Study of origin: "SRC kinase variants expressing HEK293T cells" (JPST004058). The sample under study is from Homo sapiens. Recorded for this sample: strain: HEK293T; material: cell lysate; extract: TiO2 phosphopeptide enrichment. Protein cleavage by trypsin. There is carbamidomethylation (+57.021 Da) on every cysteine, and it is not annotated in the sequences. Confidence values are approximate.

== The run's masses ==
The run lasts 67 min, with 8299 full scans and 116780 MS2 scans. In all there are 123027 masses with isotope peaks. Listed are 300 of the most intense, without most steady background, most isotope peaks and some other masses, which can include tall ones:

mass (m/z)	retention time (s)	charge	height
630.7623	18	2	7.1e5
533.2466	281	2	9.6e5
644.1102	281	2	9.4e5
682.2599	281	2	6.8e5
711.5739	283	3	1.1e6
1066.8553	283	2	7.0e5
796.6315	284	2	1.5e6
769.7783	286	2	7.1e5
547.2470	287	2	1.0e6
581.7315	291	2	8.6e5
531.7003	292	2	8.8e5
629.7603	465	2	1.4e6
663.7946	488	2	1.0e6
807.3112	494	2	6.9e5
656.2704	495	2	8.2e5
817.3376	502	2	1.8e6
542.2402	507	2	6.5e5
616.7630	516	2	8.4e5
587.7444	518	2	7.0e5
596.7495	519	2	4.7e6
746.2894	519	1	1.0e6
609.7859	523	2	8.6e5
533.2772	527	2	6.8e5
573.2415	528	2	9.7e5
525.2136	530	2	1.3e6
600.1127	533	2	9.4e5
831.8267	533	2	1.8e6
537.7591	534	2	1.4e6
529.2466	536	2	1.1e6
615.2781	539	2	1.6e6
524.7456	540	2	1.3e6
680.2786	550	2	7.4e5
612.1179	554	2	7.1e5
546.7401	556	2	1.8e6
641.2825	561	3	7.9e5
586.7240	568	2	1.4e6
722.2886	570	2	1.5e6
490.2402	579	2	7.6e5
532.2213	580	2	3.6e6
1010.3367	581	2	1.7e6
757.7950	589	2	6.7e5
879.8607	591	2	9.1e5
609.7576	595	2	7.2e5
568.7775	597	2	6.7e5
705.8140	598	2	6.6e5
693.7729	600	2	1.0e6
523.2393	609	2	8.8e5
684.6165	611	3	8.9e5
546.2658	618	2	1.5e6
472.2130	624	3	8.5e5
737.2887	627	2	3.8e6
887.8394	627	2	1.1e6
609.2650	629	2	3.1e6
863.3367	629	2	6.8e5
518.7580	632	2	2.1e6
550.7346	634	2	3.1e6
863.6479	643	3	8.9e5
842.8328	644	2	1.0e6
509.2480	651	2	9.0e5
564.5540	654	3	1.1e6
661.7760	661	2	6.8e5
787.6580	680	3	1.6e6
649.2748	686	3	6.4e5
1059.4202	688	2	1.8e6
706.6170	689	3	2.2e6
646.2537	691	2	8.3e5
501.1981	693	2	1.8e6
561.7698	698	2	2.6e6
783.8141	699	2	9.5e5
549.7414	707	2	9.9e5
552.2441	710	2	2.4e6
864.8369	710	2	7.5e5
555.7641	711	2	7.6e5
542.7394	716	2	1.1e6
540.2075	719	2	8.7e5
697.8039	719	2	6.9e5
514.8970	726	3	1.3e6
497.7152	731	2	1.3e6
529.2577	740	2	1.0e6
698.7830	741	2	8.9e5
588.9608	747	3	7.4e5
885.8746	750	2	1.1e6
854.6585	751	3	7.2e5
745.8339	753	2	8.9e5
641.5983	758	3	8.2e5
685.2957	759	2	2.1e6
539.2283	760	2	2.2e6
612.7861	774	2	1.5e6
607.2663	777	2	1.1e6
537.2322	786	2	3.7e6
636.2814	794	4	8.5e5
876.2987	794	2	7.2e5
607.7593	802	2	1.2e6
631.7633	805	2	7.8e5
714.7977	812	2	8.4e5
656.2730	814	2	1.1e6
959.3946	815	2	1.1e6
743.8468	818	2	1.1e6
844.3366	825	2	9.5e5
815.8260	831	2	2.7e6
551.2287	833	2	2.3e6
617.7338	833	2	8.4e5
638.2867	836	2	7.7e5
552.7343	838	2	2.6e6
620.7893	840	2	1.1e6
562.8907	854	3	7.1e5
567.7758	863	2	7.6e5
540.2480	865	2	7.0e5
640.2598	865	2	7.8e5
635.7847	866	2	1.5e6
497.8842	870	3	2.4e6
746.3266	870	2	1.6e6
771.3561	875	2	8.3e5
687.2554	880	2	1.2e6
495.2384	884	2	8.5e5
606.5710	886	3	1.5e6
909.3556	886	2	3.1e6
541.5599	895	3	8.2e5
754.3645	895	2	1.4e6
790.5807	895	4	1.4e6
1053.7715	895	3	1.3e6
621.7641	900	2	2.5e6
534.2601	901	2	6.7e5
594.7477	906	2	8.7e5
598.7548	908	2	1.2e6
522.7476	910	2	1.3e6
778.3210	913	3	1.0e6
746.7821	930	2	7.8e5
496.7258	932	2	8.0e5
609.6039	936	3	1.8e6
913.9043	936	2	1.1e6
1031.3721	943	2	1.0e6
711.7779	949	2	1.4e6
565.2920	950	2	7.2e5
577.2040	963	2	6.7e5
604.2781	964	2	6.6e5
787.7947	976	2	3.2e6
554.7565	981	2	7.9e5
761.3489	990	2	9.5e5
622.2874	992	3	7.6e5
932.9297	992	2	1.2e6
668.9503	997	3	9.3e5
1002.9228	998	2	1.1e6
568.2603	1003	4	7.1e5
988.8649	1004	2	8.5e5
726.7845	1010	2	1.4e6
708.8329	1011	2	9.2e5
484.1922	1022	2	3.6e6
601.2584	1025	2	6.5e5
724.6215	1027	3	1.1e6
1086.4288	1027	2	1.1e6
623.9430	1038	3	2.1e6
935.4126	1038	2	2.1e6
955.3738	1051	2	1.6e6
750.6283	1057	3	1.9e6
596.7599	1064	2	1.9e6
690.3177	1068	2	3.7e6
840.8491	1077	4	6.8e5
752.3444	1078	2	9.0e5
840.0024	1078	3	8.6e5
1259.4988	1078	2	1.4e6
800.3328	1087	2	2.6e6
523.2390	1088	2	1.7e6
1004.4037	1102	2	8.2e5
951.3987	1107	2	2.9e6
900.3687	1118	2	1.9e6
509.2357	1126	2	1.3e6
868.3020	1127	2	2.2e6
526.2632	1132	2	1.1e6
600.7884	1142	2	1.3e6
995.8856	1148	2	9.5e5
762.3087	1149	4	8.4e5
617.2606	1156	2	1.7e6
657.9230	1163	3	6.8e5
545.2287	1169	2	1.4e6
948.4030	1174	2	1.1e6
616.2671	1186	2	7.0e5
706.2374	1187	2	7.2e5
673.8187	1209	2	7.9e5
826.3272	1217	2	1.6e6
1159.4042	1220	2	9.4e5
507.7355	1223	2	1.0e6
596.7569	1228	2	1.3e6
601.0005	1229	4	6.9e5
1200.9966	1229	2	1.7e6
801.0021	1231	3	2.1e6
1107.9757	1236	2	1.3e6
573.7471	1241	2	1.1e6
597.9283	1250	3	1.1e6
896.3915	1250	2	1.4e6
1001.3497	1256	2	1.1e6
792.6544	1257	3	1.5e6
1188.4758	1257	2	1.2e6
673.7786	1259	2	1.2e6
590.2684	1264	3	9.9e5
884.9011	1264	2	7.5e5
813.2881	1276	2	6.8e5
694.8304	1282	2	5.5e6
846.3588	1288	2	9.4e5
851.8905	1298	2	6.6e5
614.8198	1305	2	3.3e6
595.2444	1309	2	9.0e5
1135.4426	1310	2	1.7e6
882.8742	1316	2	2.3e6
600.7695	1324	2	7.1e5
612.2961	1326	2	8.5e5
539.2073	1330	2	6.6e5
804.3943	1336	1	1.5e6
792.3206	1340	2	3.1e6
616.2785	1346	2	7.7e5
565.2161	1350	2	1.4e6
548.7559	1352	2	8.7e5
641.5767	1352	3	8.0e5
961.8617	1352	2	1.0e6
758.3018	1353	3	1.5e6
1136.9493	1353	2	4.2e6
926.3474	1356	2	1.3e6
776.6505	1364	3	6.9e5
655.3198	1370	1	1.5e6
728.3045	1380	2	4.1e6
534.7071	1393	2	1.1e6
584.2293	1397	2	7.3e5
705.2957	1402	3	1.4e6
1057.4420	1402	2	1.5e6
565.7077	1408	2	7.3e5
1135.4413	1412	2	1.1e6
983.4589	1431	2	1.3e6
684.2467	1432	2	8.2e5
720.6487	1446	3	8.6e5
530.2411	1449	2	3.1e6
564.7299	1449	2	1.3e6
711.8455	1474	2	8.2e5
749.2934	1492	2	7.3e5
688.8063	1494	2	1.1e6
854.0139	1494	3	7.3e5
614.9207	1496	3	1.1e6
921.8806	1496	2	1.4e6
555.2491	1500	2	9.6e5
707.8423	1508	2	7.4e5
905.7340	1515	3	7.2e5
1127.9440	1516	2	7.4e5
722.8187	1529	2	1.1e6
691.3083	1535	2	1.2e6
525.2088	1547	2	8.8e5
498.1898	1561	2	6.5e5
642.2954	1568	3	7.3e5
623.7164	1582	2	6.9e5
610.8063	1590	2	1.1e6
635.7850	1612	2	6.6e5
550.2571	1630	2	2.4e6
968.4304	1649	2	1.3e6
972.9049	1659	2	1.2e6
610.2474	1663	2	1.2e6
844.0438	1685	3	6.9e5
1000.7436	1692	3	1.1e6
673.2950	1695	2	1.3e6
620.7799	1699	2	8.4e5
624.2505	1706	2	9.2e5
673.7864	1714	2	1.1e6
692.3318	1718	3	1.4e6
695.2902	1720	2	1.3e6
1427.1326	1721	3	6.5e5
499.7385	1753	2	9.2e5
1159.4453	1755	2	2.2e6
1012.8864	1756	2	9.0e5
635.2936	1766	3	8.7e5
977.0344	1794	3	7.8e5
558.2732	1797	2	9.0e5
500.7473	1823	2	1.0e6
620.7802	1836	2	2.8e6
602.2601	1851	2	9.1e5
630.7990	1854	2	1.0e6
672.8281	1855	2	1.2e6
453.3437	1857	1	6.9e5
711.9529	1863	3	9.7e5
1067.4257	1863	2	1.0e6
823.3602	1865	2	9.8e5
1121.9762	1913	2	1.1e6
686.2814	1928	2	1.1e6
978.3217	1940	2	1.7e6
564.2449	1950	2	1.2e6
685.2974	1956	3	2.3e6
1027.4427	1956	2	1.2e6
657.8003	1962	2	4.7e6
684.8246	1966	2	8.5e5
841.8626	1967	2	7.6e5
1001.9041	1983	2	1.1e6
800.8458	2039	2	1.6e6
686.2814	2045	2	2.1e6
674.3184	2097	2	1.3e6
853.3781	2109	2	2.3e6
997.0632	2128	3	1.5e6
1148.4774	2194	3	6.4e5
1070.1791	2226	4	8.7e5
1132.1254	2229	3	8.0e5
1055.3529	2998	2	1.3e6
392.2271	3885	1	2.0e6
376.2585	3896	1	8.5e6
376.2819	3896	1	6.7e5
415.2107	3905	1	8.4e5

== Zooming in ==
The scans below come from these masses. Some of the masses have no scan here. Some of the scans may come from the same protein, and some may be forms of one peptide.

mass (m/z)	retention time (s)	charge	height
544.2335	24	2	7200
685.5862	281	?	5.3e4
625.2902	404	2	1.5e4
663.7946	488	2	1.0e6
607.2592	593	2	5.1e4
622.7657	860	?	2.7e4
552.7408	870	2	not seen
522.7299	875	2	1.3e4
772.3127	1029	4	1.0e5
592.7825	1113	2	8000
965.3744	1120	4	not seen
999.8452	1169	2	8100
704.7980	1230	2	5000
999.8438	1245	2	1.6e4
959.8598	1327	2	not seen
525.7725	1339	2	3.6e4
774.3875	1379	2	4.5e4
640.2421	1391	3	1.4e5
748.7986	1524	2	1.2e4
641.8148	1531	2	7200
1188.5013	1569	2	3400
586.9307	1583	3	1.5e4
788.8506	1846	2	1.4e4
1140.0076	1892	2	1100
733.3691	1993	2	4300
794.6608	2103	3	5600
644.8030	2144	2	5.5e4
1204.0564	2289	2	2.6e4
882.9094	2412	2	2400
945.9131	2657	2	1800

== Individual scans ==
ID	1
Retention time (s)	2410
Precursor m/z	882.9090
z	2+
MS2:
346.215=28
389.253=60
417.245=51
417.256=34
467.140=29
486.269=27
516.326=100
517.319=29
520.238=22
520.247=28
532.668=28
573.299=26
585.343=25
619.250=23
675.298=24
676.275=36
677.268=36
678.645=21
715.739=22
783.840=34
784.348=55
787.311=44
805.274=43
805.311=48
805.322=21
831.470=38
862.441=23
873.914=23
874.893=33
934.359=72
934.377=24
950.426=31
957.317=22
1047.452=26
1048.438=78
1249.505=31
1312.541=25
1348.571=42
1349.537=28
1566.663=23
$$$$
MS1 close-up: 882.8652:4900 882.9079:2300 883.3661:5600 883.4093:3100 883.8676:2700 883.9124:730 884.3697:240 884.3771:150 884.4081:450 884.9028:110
Proposed peptide: VVFAVSDLEEGTY[Phospho]QK
Confidence in the match: 0.99
Other possibilities: none in contention
Peak identities:
346.215,b3
389.253,a4
417.245,b4
516.326,b5
585.343,b6-H2O
619.250,y4
676.275,y5
783.840,y13(2+)
784.348,y13(2+) 13C
787.311,y6-H2O
805.311,y6
831.470,b8
873.914,precursor-H2O(2+)
934.359,y7
1047.452,y8
1249.505,y10
1348.571,y11
1566.663,y13

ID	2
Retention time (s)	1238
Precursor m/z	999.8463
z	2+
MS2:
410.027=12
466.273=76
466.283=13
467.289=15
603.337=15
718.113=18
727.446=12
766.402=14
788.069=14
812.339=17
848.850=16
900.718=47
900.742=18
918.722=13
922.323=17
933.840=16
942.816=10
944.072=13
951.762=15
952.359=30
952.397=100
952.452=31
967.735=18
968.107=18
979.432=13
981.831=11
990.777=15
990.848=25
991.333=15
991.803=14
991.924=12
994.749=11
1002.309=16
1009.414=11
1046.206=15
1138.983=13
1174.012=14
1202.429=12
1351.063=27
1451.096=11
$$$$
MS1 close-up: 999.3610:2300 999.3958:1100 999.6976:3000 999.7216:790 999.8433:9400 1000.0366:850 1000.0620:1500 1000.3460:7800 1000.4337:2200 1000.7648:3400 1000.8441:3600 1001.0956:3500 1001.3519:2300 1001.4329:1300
Proposed peptide: S[Phospho]TAY[Phospho]EDYY[Phospho]YHPPPR
Confidence in the match: 0.30
Other possibilities: S[Phospho]TAY[Phospho]EDY[Phospho]YYHPPPR (0.10); S[Phospho]TAYEDY[Phospho]Y[Phospho]YHPPPR (0.10); anything else (0.50)
Localization is not certain.
Peak identities, taking the likeliest candidate:
466.273,y4
603.337,y5
766.402,y6
990.848,precursor-H2O(2+)
991.333,precursor-NH3(2+)
1009.414,y7

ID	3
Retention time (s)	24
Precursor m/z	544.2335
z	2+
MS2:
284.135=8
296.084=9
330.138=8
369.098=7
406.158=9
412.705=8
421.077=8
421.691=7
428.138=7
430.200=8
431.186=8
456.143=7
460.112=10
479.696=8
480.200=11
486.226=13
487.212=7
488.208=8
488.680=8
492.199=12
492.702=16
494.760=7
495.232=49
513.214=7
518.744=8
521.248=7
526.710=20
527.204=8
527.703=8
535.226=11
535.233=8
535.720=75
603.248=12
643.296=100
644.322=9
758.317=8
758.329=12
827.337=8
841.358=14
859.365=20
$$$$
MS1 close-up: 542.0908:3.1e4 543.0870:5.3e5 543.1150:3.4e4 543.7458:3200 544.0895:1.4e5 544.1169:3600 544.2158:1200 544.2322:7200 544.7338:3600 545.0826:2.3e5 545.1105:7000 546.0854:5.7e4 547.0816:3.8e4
Proposed peptide: NNTDPY[Phospho]KR
Confidence in the match: 0.99
Other possibilities: none in contention
Peak identities:
330.138,b3
428.138,b4-NH3
487.212,y7(2+)
535.226,precursor-H2O(2+)
535.720,precursor-NH3(2+)
643.296,y4
758.329,y5
841.358,y6-H2O
859.365,y6

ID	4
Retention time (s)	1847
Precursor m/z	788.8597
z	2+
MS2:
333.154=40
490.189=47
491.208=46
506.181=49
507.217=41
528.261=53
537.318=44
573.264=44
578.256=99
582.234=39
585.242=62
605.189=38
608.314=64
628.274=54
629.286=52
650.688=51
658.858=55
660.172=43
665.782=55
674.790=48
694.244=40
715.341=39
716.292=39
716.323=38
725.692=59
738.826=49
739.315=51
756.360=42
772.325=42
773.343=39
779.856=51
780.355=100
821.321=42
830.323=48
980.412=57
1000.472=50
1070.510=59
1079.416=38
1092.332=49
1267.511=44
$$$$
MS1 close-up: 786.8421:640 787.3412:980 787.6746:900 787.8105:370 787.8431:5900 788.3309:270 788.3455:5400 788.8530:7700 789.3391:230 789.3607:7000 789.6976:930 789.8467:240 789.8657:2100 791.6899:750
Proposed peptide: GTGYQAGGLGSPY[Phospho]LR
Confidence in the match: 0.90
Other possibilities: none in contention
Peak identities:
490.189,b5-NH3
507.217,b5
578.256,b6
628.274,y4
772.325,y6
779.856,precursor-H2O(2+)
780.355,precursor-NH3(2+)
1070.510,y10

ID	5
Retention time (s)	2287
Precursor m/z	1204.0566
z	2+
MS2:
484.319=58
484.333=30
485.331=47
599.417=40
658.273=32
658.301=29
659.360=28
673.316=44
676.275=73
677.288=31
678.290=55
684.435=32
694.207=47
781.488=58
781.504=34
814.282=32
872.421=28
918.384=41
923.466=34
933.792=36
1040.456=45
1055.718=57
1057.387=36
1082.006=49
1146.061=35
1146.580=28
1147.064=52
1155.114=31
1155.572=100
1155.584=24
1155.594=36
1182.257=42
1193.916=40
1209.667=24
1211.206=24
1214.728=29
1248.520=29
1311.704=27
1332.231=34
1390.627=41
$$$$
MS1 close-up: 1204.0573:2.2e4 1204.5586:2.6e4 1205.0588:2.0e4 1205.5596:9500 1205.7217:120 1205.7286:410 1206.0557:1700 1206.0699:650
Proposed peptide: SGTAETEPVEQDS[Phospho]SQPSLPLVR
Confidence in the match: 0.35
Other possibilities: SGTAETEPVEQDSS[Phospho]QPSLPLVR (0.20); anything else (0.45)
Localization is not certain.
Peak identities, taking the likeliest candidate:
484.319,y4
658.273,b7-H2O
676.275,b7
684.435,y6
781.488,y7

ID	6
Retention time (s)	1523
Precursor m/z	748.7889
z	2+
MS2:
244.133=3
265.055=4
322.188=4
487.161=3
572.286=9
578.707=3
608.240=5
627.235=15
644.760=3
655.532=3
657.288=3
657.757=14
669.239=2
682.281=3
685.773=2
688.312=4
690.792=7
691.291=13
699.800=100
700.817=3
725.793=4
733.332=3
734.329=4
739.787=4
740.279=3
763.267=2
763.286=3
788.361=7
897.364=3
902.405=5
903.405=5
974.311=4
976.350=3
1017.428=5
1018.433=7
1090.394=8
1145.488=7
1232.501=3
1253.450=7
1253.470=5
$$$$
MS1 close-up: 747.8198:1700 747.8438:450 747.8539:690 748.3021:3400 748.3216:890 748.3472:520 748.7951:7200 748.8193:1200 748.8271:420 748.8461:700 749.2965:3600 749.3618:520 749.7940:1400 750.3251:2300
Proposed peptide: S[Phospho]PSQDNTDSYFR
Confidence in the match: 0.95
Other possibilities: none in contention
Peak identities:
265.055,b2
322.188,y2
572.286,y4
608.240,y10-NH3(2+)
699.800,precursor-H3PO4(2+)
739.787,precursor-H2O(2+)
740.279,precursor-NH3(2+)
788.361,y6
902.405,y7
903.405,y7 13C
1017.428,y8
1018.433,y8 13C
1145.488,y9
1232.501,y10

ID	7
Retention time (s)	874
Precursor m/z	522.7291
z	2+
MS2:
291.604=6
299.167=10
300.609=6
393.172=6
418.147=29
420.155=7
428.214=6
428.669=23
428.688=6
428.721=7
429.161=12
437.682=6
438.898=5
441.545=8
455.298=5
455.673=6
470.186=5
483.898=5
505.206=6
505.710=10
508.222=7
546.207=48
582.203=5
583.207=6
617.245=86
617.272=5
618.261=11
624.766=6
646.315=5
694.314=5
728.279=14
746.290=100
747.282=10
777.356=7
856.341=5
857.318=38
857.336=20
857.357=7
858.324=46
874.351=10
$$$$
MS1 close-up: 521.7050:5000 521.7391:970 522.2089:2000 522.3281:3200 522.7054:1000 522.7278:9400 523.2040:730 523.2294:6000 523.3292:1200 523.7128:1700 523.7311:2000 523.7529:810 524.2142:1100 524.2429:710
Proposed peptide: GLQEAQY[Phospho]R
Confidence in the match: 0.99
Other possibilities: none in contention
Peak identities:
299.167,b3
300.609,y4-NH3(2+)
418.147,y2
428.214,b4
428.669,y6-H2O(2+)
429.161,y6-NH3(2+)
437.682,y6(2+)
546.207,y3
617.245,y4
728.279,y5-H2O
746.290,y5
856.341,y6-H2O
857.318,y6-NH3
874.351,y6

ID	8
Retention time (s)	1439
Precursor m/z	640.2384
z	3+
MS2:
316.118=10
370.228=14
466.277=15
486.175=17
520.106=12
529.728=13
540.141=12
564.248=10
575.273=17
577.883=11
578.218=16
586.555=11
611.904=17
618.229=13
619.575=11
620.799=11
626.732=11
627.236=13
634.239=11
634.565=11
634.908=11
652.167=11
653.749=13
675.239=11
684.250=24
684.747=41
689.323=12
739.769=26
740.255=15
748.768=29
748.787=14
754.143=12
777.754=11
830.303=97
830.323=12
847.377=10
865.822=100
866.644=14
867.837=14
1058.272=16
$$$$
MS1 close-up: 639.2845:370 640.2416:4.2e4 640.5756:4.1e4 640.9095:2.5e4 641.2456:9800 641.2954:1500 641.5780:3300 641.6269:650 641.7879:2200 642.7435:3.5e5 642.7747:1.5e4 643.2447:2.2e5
Proposed peptide: STAYEDYY[Phospho]Y[Phospho]HPPPR
Confidence in the match: 0.80
Other possibilities: STAYEDY[Phospho]Y[Phospho]YHPPPR (0.10); STAYEDY[Phospho]YY[Phospho]HPPPR (0.10)
Localization is not certain.
Peak identities, taking the likeliest candidate:
466.277,y4
626.732,y8(2+)
627.236,y8(2+) 13C
634.239,precursor-H2O(3+)
634.565,precursor-NH3(3+)
675.239,y9-H2O(2+)
684.250,y9(2+)
739.769,y10-H2O(2+)
740.255,y10-NH3(2+)
748.768,y10(2+)
830.303,y11(2+)
830.323,b7
865.822,y12(2+)

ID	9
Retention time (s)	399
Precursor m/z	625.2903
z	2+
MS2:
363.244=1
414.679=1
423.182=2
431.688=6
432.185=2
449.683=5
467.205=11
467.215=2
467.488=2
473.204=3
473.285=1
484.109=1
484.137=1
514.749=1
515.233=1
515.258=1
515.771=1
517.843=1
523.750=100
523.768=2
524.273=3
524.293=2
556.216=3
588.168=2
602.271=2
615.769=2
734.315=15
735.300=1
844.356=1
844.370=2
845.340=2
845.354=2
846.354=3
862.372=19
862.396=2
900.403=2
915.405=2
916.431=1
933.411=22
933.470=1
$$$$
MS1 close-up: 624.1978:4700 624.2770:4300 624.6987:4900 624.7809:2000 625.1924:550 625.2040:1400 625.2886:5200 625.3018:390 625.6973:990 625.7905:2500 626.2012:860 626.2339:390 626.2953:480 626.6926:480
Proposed peptide: unknown

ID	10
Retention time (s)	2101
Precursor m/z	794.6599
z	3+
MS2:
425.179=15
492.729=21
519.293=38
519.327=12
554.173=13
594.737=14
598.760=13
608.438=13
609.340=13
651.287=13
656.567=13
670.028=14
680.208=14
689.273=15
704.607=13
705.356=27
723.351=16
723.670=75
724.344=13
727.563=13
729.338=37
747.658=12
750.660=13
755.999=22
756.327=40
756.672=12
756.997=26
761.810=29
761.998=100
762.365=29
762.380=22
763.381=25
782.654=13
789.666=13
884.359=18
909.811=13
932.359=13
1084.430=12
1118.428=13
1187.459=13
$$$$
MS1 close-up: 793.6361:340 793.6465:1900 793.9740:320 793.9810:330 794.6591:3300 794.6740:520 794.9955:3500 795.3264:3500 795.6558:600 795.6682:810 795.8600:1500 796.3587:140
Proposed peptide: QDKPMDTS[Phospho]VLS[Phospho]EEGGEPFQK
Confidence in the match: 0.65
Other possibilities: QDKPMDT[Phospho]SVLS[Phospho]EEGGEPFQK (0.20)
Localization is not certain.
Peak identities, taking the likeliest candidate:
492.729,b9-H3PO4(2+)
519.293,y4
705.356,y6
761.810,b13-H3PO4(2+)
761.998,precursor-H3PO4(3+)
762.380,y7
1118.428,b19(2+)
1187.459,y10

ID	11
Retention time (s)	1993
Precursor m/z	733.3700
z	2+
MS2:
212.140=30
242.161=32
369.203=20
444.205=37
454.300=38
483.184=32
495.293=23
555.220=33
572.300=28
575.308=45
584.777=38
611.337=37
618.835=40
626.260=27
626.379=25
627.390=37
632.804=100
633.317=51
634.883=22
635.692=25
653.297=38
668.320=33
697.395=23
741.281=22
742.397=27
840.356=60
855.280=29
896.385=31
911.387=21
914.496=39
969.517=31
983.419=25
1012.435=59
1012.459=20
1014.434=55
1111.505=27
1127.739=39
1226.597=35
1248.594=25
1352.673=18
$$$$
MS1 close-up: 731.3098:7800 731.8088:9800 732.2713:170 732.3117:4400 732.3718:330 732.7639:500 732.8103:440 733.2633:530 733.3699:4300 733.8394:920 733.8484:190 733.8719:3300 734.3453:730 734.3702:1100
Proposed peptide: IQIVTAVDASGS[Phospho]PK
Confidence in the match: 0.85
Other possibilities: IQIVTAVDAS[Phospho]GSPK (0.15)
Localization is not certain.
Peak identities, taking the likeliest candidate:
454.300,b4
555.220,y5
626.260,y6
626.379,b6
668.320,y13-NH3(2+)
741.281,y7
840.356,y8
911.387,y9
1012.435,y10
1111.505,y11

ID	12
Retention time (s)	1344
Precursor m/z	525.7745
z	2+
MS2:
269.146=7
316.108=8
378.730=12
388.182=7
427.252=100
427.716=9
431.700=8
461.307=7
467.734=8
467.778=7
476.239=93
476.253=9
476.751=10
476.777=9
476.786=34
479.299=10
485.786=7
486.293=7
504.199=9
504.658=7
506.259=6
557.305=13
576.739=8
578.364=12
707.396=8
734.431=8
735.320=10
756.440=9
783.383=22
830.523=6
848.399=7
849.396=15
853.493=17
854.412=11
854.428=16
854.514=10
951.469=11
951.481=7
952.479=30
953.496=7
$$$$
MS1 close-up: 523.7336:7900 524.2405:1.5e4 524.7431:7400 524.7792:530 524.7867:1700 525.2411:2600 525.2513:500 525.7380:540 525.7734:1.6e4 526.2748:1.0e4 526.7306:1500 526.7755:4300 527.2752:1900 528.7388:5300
Proposed peptide: VPAKLS[Phospho]PMK
Confidence in the match: 0.99
Other possibilities: none in contention
Peak identities:
378.730,y7-H3PO4(2+)
427.252,y8-H3PO4(2+)
427.716,y7(2+)
467.734,y8-NH3(2+)
476.239,y8(2+)
476.786,precursor-H3PO4(2+)
557.305,y5-H3PO4
578.364,b6-H3PO4
756.440,y7-H3PO4
783.383,y6
853.493,y8-H3PO4
854.428,y7
951.469,y8

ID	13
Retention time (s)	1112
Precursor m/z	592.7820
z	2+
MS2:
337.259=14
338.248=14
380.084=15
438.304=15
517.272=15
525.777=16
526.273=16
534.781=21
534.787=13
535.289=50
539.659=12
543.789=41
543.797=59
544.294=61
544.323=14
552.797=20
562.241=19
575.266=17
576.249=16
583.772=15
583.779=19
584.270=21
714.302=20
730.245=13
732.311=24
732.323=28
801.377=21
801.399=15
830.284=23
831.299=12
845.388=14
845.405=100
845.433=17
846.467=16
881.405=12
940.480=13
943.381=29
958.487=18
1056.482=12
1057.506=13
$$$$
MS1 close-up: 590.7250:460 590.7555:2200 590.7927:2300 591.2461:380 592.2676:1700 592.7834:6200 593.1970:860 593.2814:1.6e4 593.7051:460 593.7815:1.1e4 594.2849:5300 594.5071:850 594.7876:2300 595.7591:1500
Proposed peptide: KLITS[Phospho]EEER
Confidence in the match: 0.75
Other possibilities: KLIT[Phospho]SEEER (0.25)
Localization is not certain.
Peak identities, taking the likeliest candidate:
337.259,b3-H2O
338.248,b3-NH3
438.304,b4-H2O
543.797,precursor-H3PO4(2+)
544.294,precursor-H3PO4(2+) 13C
562.241,y4
583.779,precursor-H2O(2+)
584.270,precursor-NH3(2+)
732.311,y6-H3PO4
830.284,y6
845.405,y7-H3PO4
881.405,b7
943.381,y7
958.487,y8-H3PO4
1056.482,y8

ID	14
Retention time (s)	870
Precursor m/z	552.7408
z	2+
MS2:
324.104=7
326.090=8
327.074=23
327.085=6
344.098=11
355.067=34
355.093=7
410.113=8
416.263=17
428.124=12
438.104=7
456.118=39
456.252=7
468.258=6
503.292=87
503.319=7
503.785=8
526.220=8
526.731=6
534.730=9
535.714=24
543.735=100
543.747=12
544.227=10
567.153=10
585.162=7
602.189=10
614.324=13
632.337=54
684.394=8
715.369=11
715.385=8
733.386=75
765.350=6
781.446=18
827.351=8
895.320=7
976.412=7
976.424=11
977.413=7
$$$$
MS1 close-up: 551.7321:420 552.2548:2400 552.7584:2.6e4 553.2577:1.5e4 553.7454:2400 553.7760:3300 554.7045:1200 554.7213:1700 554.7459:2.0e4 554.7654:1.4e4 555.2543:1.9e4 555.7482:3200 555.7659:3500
Proposed peptide: QY[Phospho]TESQLR
Confidence in the match: 0.99
Other possibilities: none in contention
Peak identities:
344.098,a2
355.067,b2-NH3
416.263,y3
456.118,b3-NH3
503.292,y4
543.735,precursor-H2O(2+)
544.227,precursor-NH3(2+)
585.162,b4-NH3
602.189,b4
614.324,y5-H2O
632.337,y5
715.369,y6-H2O
733.386,y6
976.412,y7
977.413,y7 13C

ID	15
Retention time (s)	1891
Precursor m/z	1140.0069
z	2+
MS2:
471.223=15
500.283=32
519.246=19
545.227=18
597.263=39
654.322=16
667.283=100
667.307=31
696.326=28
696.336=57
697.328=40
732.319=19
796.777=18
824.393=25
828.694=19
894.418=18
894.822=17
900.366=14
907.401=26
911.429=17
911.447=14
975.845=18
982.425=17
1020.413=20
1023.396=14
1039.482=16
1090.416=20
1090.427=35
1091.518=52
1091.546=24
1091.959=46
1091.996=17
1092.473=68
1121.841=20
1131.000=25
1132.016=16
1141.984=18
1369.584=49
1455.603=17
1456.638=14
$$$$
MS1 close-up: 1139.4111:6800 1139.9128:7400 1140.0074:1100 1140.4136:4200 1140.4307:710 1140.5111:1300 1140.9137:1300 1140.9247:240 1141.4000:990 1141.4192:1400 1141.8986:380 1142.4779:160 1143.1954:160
Proposed peptide: [Gln->pyro-Glu]-QQTQQVQSPVDSATMS[Phospho]PVER
Confidence in the match: 0.90
Other possibilities: none in contention
Peak identities:
500.283,y4
597.263,b5
667.283,y5
696.336,b6
824.393,b7
911.429,b8
1131.000,precursor-H2O(2+)
1455.603,y13

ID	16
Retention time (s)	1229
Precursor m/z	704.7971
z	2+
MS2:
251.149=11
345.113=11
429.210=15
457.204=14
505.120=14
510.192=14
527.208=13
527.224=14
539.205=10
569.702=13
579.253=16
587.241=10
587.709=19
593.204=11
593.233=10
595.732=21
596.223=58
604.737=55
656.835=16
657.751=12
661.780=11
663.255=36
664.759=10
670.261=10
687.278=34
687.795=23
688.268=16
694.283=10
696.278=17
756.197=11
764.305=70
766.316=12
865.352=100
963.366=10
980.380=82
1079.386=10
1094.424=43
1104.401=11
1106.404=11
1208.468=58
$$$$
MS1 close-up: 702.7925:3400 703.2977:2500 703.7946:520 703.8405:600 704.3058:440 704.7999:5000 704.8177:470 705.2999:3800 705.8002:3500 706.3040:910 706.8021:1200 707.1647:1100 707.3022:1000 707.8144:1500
Proposed peptide: SINNDTTY[Phospho]CIK
Confidence in the match: 0.99
Other possibilities: none in contention
Peak identities:
429.210,b4
457.204,internal INND
527.208,b5-NH3
539.205,y8-NH3(2+)
595.732,y9-H2O(2+)
596.223,y9-NH3(2+)
604.737,y9(2+)
663.255,y4
696.278,precursor-NH3(2+)
764.305,y5
865.352,y6
980.380,y7
1094.424,y8
1208.468,y9

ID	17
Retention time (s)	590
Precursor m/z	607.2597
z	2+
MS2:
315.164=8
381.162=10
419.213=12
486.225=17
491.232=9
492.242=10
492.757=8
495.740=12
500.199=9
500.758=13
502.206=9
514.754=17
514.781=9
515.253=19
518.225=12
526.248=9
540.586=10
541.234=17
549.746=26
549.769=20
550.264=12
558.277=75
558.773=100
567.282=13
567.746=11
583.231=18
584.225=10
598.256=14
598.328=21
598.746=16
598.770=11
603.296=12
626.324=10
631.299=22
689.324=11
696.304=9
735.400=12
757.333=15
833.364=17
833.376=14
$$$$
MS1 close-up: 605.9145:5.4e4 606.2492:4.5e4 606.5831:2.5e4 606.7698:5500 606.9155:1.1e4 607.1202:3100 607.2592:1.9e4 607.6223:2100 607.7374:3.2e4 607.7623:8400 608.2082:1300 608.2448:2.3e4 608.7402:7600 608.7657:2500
Proposed peptide: DQHHLGS[Phospho]PSR
Confidence in the match: 0.75
Other possibilities: DQHHLGSPS[Phospho]R (0.25)
Localization is not certain.
Peak identities, taking the likeliest candidate:
500.199,b4-H2O
500.758,y9-H3PO4(2+)
541.234,y9-NH3(2+)
549.746,y9(2+)
558.277,precursor-H3PO4(2+)
558.773,precursor-H3PO4(2+) 13C
583.231,y5
598.256,precursor-H2O(2+)
598.328,y6-H3PO4
598.746,precursor-NH3(2+)
603.296,a5
631.299,b5
696.304,y6
735.400,y7-H3PO4
757.333,b7-H3PO4
833.364,y7

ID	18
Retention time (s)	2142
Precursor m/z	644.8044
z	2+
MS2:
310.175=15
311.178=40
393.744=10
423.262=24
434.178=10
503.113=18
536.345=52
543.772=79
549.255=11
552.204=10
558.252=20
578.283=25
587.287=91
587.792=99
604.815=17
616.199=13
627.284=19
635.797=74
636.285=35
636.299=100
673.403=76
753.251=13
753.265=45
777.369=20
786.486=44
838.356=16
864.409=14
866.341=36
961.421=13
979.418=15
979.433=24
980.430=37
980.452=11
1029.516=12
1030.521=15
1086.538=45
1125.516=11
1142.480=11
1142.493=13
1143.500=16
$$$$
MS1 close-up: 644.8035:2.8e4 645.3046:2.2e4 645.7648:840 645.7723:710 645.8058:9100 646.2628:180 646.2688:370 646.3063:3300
Proposed peptide: DSGY[Phospho]LHLLYK
Confidence in the match: 0.99
Other possibilities: none in contention
Peak identities:
310.175,y2
393.744,y6(2+)
423.262,y3
503.113,b4
536.345,y4
543.772,y8(2+)
578.283,y9-H2O(2+)
587.287,y9(2+)
587.792,y9(2+) 13C
616.199,b5
635.797,precursor-H2O(2+)
636.285,precursor-NH3(2+)
636.299,precursor-H2O(2+) 13C
673.403,y5
753.265,b6
786.486,y6
866.341,b7
961.421,b8-H2O
979.433,b8
1029.516,y7
1030.521,y7 13C
1086.538,y8
1142.493,b9
1143.500,b9 13C

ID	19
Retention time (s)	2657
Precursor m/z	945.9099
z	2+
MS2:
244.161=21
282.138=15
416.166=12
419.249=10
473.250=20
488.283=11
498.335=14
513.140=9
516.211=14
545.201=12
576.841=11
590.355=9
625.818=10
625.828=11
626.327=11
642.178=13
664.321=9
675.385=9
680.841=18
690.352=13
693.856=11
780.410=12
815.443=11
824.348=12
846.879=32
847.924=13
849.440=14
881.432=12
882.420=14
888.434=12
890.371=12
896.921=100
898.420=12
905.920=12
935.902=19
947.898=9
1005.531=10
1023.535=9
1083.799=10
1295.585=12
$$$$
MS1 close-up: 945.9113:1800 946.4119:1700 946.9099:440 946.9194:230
Proposed peptide: [Gln->pyro-Glu]-QSS[Phospho]FEPEFVIS[Phospho]PRPK
Confidence in the match: 0.60
Other possibilities: [Gln->pyro-Glu]-QS[Phospho]SFEPEFVIS[Phospho]PRPK (0.30)
Localization is not certain.
Peak identities, taking the likeliest candidate:
513.140,b4
642.178,b5
664.321,y5
680.841,y11-H2O(2+)
846.879,y13(2+)
896.921,precursor-H3PO4(2+)
1005.531,y8-H2O
1023.535,y8

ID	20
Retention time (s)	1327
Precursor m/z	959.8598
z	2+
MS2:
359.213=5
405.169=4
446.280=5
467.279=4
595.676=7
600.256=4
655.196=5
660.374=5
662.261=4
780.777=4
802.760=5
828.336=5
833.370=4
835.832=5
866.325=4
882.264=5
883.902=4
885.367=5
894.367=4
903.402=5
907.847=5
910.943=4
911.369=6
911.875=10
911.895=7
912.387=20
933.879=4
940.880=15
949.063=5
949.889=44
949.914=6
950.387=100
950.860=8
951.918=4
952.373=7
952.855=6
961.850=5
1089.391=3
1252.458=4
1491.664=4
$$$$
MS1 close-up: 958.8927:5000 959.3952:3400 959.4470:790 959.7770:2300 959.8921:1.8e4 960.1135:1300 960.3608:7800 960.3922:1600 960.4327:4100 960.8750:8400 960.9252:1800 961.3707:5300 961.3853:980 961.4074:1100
Proposed peptide: STAYEDYY[Phospho]Y[Phospho]HPPPR
Confidence in the match: 0.35
Other possibilities: STAYEDY[Phospho]YY[Phospho]HPPPR (0.10); STAYEDY[Phospho]Y[Phospho]YHPPPR (0.05); anything else (0.50)
Localization is not certain.
Peak identities, taking the likeliest candidate:
405.169,b4-H2O
907.847,y13-NH3(2+)
950.860,precursor-H2O(2+)
1089.391,y7
1252.458,y8

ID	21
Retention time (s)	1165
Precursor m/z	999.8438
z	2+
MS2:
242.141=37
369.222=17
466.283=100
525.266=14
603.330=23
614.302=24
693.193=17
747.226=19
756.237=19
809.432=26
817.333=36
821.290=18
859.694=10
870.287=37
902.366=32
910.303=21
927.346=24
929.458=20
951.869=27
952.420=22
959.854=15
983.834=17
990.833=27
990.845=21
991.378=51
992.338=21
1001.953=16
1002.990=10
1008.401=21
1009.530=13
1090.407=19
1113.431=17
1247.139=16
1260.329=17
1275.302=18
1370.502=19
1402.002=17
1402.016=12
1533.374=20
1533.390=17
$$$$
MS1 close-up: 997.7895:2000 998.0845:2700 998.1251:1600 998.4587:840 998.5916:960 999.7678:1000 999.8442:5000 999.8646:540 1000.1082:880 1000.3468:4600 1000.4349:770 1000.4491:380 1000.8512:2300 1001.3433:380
Proposed peptide: unknown

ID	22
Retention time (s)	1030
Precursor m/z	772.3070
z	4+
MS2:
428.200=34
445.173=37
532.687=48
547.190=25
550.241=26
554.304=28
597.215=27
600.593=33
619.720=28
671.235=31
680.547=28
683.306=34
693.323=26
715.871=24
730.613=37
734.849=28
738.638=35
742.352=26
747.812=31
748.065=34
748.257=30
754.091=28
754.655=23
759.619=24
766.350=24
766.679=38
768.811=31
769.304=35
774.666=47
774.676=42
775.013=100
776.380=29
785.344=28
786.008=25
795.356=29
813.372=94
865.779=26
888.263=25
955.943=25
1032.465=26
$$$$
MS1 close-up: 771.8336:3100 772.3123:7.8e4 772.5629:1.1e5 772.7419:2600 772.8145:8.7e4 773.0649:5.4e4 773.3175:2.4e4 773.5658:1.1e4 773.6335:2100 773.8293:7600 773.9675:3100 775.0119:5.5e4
Proposed peptide: no peptide assigned

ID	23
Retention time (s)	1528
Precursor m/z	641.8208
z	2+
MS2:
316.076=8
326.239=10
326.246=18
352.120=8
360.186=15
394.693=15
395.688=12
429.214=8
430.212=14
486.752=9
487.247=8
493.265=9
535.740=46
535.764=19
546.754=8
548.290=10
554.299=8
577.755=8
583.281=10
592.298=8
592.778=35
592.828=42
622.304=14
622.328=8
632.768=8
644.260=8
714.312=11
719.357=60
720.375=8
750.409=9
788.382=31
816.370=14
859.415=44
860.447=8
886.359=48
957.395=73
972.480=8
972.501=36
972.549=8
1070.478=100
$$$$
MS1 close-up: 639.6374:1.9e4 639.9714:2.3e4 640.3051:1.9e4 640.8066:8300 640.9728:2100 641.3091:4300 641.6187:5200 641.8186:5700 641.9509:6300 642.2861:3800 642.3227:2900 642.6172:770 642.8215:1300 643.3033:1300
Proposed peptide: VILAS[Phospho]PETSSAK
Confidence in the match: 0.99
Other possibilities: none in contention
Peak identities:
326.246,b3
360.186,y7(2+)
394.693,y8-H3PO4(2+)
430.212,y9-H3PO4(2+)
486.752,y10-H3PO4(2+)
493.265,y5
535.740,y10(2+)
583.281,y11-H2O(2+)
592.828,precursor-H3PO4(2+)
622.304,y6
719.357,y7
788.382,y8-H3PO4
859.415,y9-H3PO4
886.359,y8
957.395,y9
972.501,y10-H3PO4
1070.478,y10

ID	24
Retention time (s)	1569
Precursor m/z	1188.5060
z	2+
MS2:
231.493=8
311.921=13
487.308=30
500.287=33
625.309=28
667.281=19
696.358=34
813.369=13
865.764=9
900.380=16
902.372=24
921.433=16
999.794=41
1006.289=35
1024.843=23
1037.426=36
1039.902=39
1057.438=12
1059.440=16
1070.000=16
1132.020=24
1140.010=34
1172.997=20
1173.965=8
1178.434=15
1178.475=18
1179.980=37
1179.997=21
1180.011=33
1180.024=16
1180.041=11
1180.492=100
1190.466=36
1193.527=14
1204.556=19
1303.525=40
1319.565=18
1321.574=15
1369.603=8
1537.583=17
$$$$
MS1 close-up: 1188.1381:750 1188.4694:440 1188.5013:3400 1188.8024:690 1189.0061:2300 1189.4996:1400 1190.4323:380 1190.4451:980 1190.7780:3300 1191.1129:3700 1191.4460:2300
Proposed peptide: QQTQQVQS[Phospho]PVDSATMS[Phospho]PVER
Confidence in the match: 0.45
Other possibilities: QQT[Phospho]QQVQSPVDSATMS[Phospho]PVER (0.10); anything else (0.45)
Localization is not certain.
Peak identities, taking the likeliest candidate:
500.287,y4
667.281,y5
1057.438,y9
1179.980,precursor-NH3(2+)
1319.565,b11

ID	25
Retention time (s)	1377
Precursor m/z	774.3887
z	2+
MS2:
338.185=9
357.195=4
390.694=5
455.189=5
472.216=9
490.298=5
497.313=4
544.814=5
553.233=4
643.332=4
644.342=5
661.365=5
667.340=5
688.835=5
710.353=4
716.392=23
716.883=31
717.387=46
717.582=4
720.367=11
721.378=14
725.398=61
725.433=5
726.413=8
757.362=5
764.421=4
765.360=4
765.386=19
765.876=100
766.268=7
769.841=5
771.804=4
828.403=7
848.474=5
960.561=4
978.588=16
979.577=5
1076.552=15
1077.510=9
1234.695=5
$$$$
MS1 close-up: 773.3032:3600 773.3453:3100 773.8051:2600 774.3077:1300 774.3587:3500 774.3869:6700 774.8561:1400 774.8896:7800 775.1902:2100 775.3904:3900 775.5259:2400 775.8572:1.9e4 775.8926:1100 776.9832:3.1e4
Proposed peptide: QSQQPMKPIS[Phospho]PVK
Confidence in the match: 0.90
Other possibilities: none in contention
Peak identities:
357.195,internal PMK
455.189,b4-NH3
472.216,b4
661.365,y12-H3PO4(2+)
710.353,y12(2+)
720.367,y6
725.398,precursor-H3PO4(2+)
765.386,precursor-H2O(2+)
765.876,precursor-NH3(2+)
828.403,b7
848.474,y7
978.588,y9-H3PO4
1076.552,y9
1234.695,y11-H3PO4

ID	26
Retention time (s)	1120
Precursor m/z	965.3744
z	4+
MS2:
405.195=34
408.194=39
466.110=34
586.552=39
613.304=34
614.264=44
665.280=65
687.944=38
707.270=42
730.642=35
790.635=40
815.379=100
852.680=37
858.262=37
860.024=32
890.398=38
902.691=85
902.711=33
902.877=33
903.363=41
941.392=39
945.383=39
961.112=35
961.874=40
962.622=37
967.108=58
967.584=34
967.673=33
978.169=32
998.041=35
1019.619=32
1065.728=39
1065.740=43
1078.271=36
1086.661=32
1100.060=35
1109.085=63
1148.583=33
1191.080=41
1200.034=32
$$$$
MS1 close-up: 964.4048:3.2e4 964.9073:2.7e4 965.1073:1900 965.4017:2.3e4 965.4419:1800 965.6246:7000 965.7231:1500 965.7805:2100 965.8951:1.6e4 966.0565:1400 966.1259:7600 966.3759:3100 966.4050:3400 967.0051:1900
Proposed peptide: RLEGT[Phospho]EHRQDNDTGNEEQEEEEDDEEEMEEK
Confidence in the match: 0.30
Other possibilities: RLEGTEHRQDNDT[Phospho]GNEEQEEEEDDEEEMEEK (0.30); anything else (0.40)
Localization is not certain.
Peak identities, taking the likeliest candidate:
405.195,y3
665.280,y5
687.944,b17(3+)
730.642,b18(3+)
902.691,b22(3+)
903.363,b7
961.112,precursor-NH3(4+)

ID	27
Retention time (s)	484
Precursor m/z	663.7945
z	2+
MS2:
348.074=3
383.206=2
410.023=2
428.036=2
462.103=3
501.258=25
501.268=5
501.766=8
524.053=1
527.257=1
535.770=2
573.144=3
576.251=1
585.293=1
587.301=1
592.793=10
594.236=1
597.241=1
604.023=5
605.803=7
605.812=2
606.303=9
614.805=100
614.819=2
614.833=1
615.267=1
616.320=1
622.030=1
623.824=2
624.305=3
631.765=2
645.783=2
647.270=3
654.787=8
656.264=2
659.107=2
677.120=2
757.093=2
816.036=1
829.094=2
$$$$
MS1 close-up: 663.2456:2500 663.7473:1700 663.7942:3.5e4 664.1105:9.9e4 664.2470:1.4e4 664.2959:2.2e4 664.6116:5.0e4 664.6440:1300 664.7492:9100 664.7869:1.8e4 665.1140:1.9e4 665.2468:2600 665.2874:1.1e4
Proposed peptide: GTS[Phospho]PSSSSRPQR
Confidence in the match: 0.55
Other possibilities: anything else (0.45)
Peak identities:
383.206,y3-NH3
501.258,y9(2+)
535.770,y10-H3PO4(2+)
576.251,y10-NH3(2+)
614.805,precursor-H3PO4(2+)
654.787,precursor-H2O(2+)

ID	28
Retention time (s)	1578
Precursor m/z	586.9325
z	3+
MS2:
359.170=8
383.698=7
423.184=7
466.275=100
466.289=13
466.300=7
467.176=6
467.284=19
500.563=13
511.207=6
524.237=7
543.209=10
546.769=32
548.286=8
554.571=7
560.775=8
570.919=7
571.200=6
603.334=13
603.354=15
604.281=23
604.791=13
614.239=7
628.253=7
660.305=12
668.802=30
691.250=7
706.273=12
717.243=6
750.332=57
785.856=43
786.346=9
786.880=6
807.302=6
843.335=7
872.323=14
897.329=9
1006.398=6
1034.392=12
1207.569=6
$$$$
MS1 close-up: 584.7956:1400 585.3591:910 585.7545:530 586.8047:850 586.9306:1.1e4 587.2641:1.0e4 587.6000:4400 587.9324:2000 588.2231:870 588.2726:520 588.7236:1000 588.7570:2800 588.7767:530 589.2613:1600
Proposed peptide: STAYEDYYYHPPPR
Confidence in the match: 0.99
Other possibilities: none in contention
Peak identities:
383.698,y6(2+)
423.184,b4
466.275,y4
524.237,y12(3+)
546.769,y8(2+)
571.200,internal YEDY
603.334,y5
604.281,y9(2+)
668.802,y10(2+)
750.332,y11(2+)
785.856,y12(2+)
1207.569,y9

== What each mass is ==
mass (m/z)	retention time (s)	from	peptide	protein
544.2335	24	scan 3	NNTDPY[Phospho]KR	NUP93
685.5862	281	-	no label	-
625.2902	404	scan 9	no label	-
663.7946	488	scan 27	GTS[Phospho]PSSSSRPQR (uncertain)	NUP93, if the peptide is right
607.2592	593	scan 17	DQHHLGS[Phospho]PSR (site uncertain)	BRD9
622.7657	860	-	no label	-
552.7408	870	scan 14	QY[Phospho]TESQLR	TP53BP1
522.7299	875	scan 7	GLQEAQY[Phospho]R	DDX10
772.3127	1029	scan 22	no label	-
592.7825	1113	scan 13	KLITS[Phospho]EEER (site uncertain)	TP53BP1
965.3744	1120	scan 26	RLEGT[Phospho]EHRQDNDTGNEEQEEEEDDEEEMEEK (only a guess)	DDX10, if the peptide is right
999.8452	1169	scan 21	no label	-
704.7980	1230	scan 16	SINNDTTY[Phospho]CIK	LACTB2
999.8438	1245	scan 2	S[Phospho]TAY[Phospho]EDYY[Phospho]YHPPPR (only a guess)	HNRNPR, if the peptide is right
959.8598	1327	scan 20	STAYEDYY[Phospho]Y[Phospho]HPPPR (only a guess)	HNRNPR, if the peptide is right
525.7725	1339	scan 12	VPAKLS[Phospho]PMK	NUP214
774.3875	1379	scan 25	QSQQPMKPIS[Phospho]PVK	TP53BP1
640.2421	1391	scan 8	STAYEDYY[Phospho]Y[Phospho]HPPPR (site uncertain)	HNRNPR
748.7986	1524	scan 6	S[Phospho]PSQDNTDSYFR	RASAL2
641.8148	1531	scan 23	VILAS[Phospho]PETSSAK	NR2C2
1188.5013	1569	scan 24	QQTQQVQS[Phospho]PVDSATMS[Phospho]PVER (only a guess)	RASAL2, if the peptide is right
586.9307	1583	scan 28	STAYEDYYYHPPPR	HNRNPR
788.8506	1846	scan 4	GTGYQAGGLGSPY[Phospho]LR	C15orf39
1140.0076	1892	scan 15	[Gln->pyro-Glu]-QQTQQVQSPVDSATMS[Phospho]PVER	RASAL2
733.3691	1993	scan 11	IQIVTAVDASGS[Phospho]PK (site uncertain)	NR2C2
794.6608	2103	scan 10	QDKPMDTS[Phospho]VLS[Phospho]EEGGEPFQK (site uncertain)	TP53BP1
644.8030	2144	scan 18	DSGY[Phospho]LHLLYK	NUP214
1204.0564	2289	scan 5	SGTAETEPVEQDS[Phospho]SQPSLPLVR (only a guess)	TP53BP1, if the peptide is right
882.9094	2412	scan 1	VVFAVSDLEEGTY[Phospho]QK	GDAP2
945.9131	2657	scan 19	[Gln->pyro-Glu]-QSS[Phospho]FEPEFVIS[Phospho]PRPK (site uncertain)	RMI1

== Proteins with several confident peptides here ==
- Scans 6 and 15: 2 peptides of Ras GTPase-activating protein nGAP (RASAL2, Q9UJF2). These scans cover residues 663-674 and 939-958 of its 1139 residues. Scan 24 may belong here too.
- Scans 10, 13, 14 and 25: 4 peptides of TP53-binding protein 1 (TP53BP1, Q12888). These scans cover residues 388-407, 1085-1097, 1669-1677 and 1774-1781 of its 1972 residues. Scan 5 may belong here too.
- Scans 11 and 23: 2 peptides of Nuclear receptor subfamily 2 group C member 2 (NR2C2, P49116). These scans cover residues 35-48 and 64-75 of its 596 residues.
- Scans 12 and 18: 2 peptides of Nuclear pore complex protein Nup214 (NUP214, P35658). These scans cover residues 791-800 and 935-943 of its 2090 residues.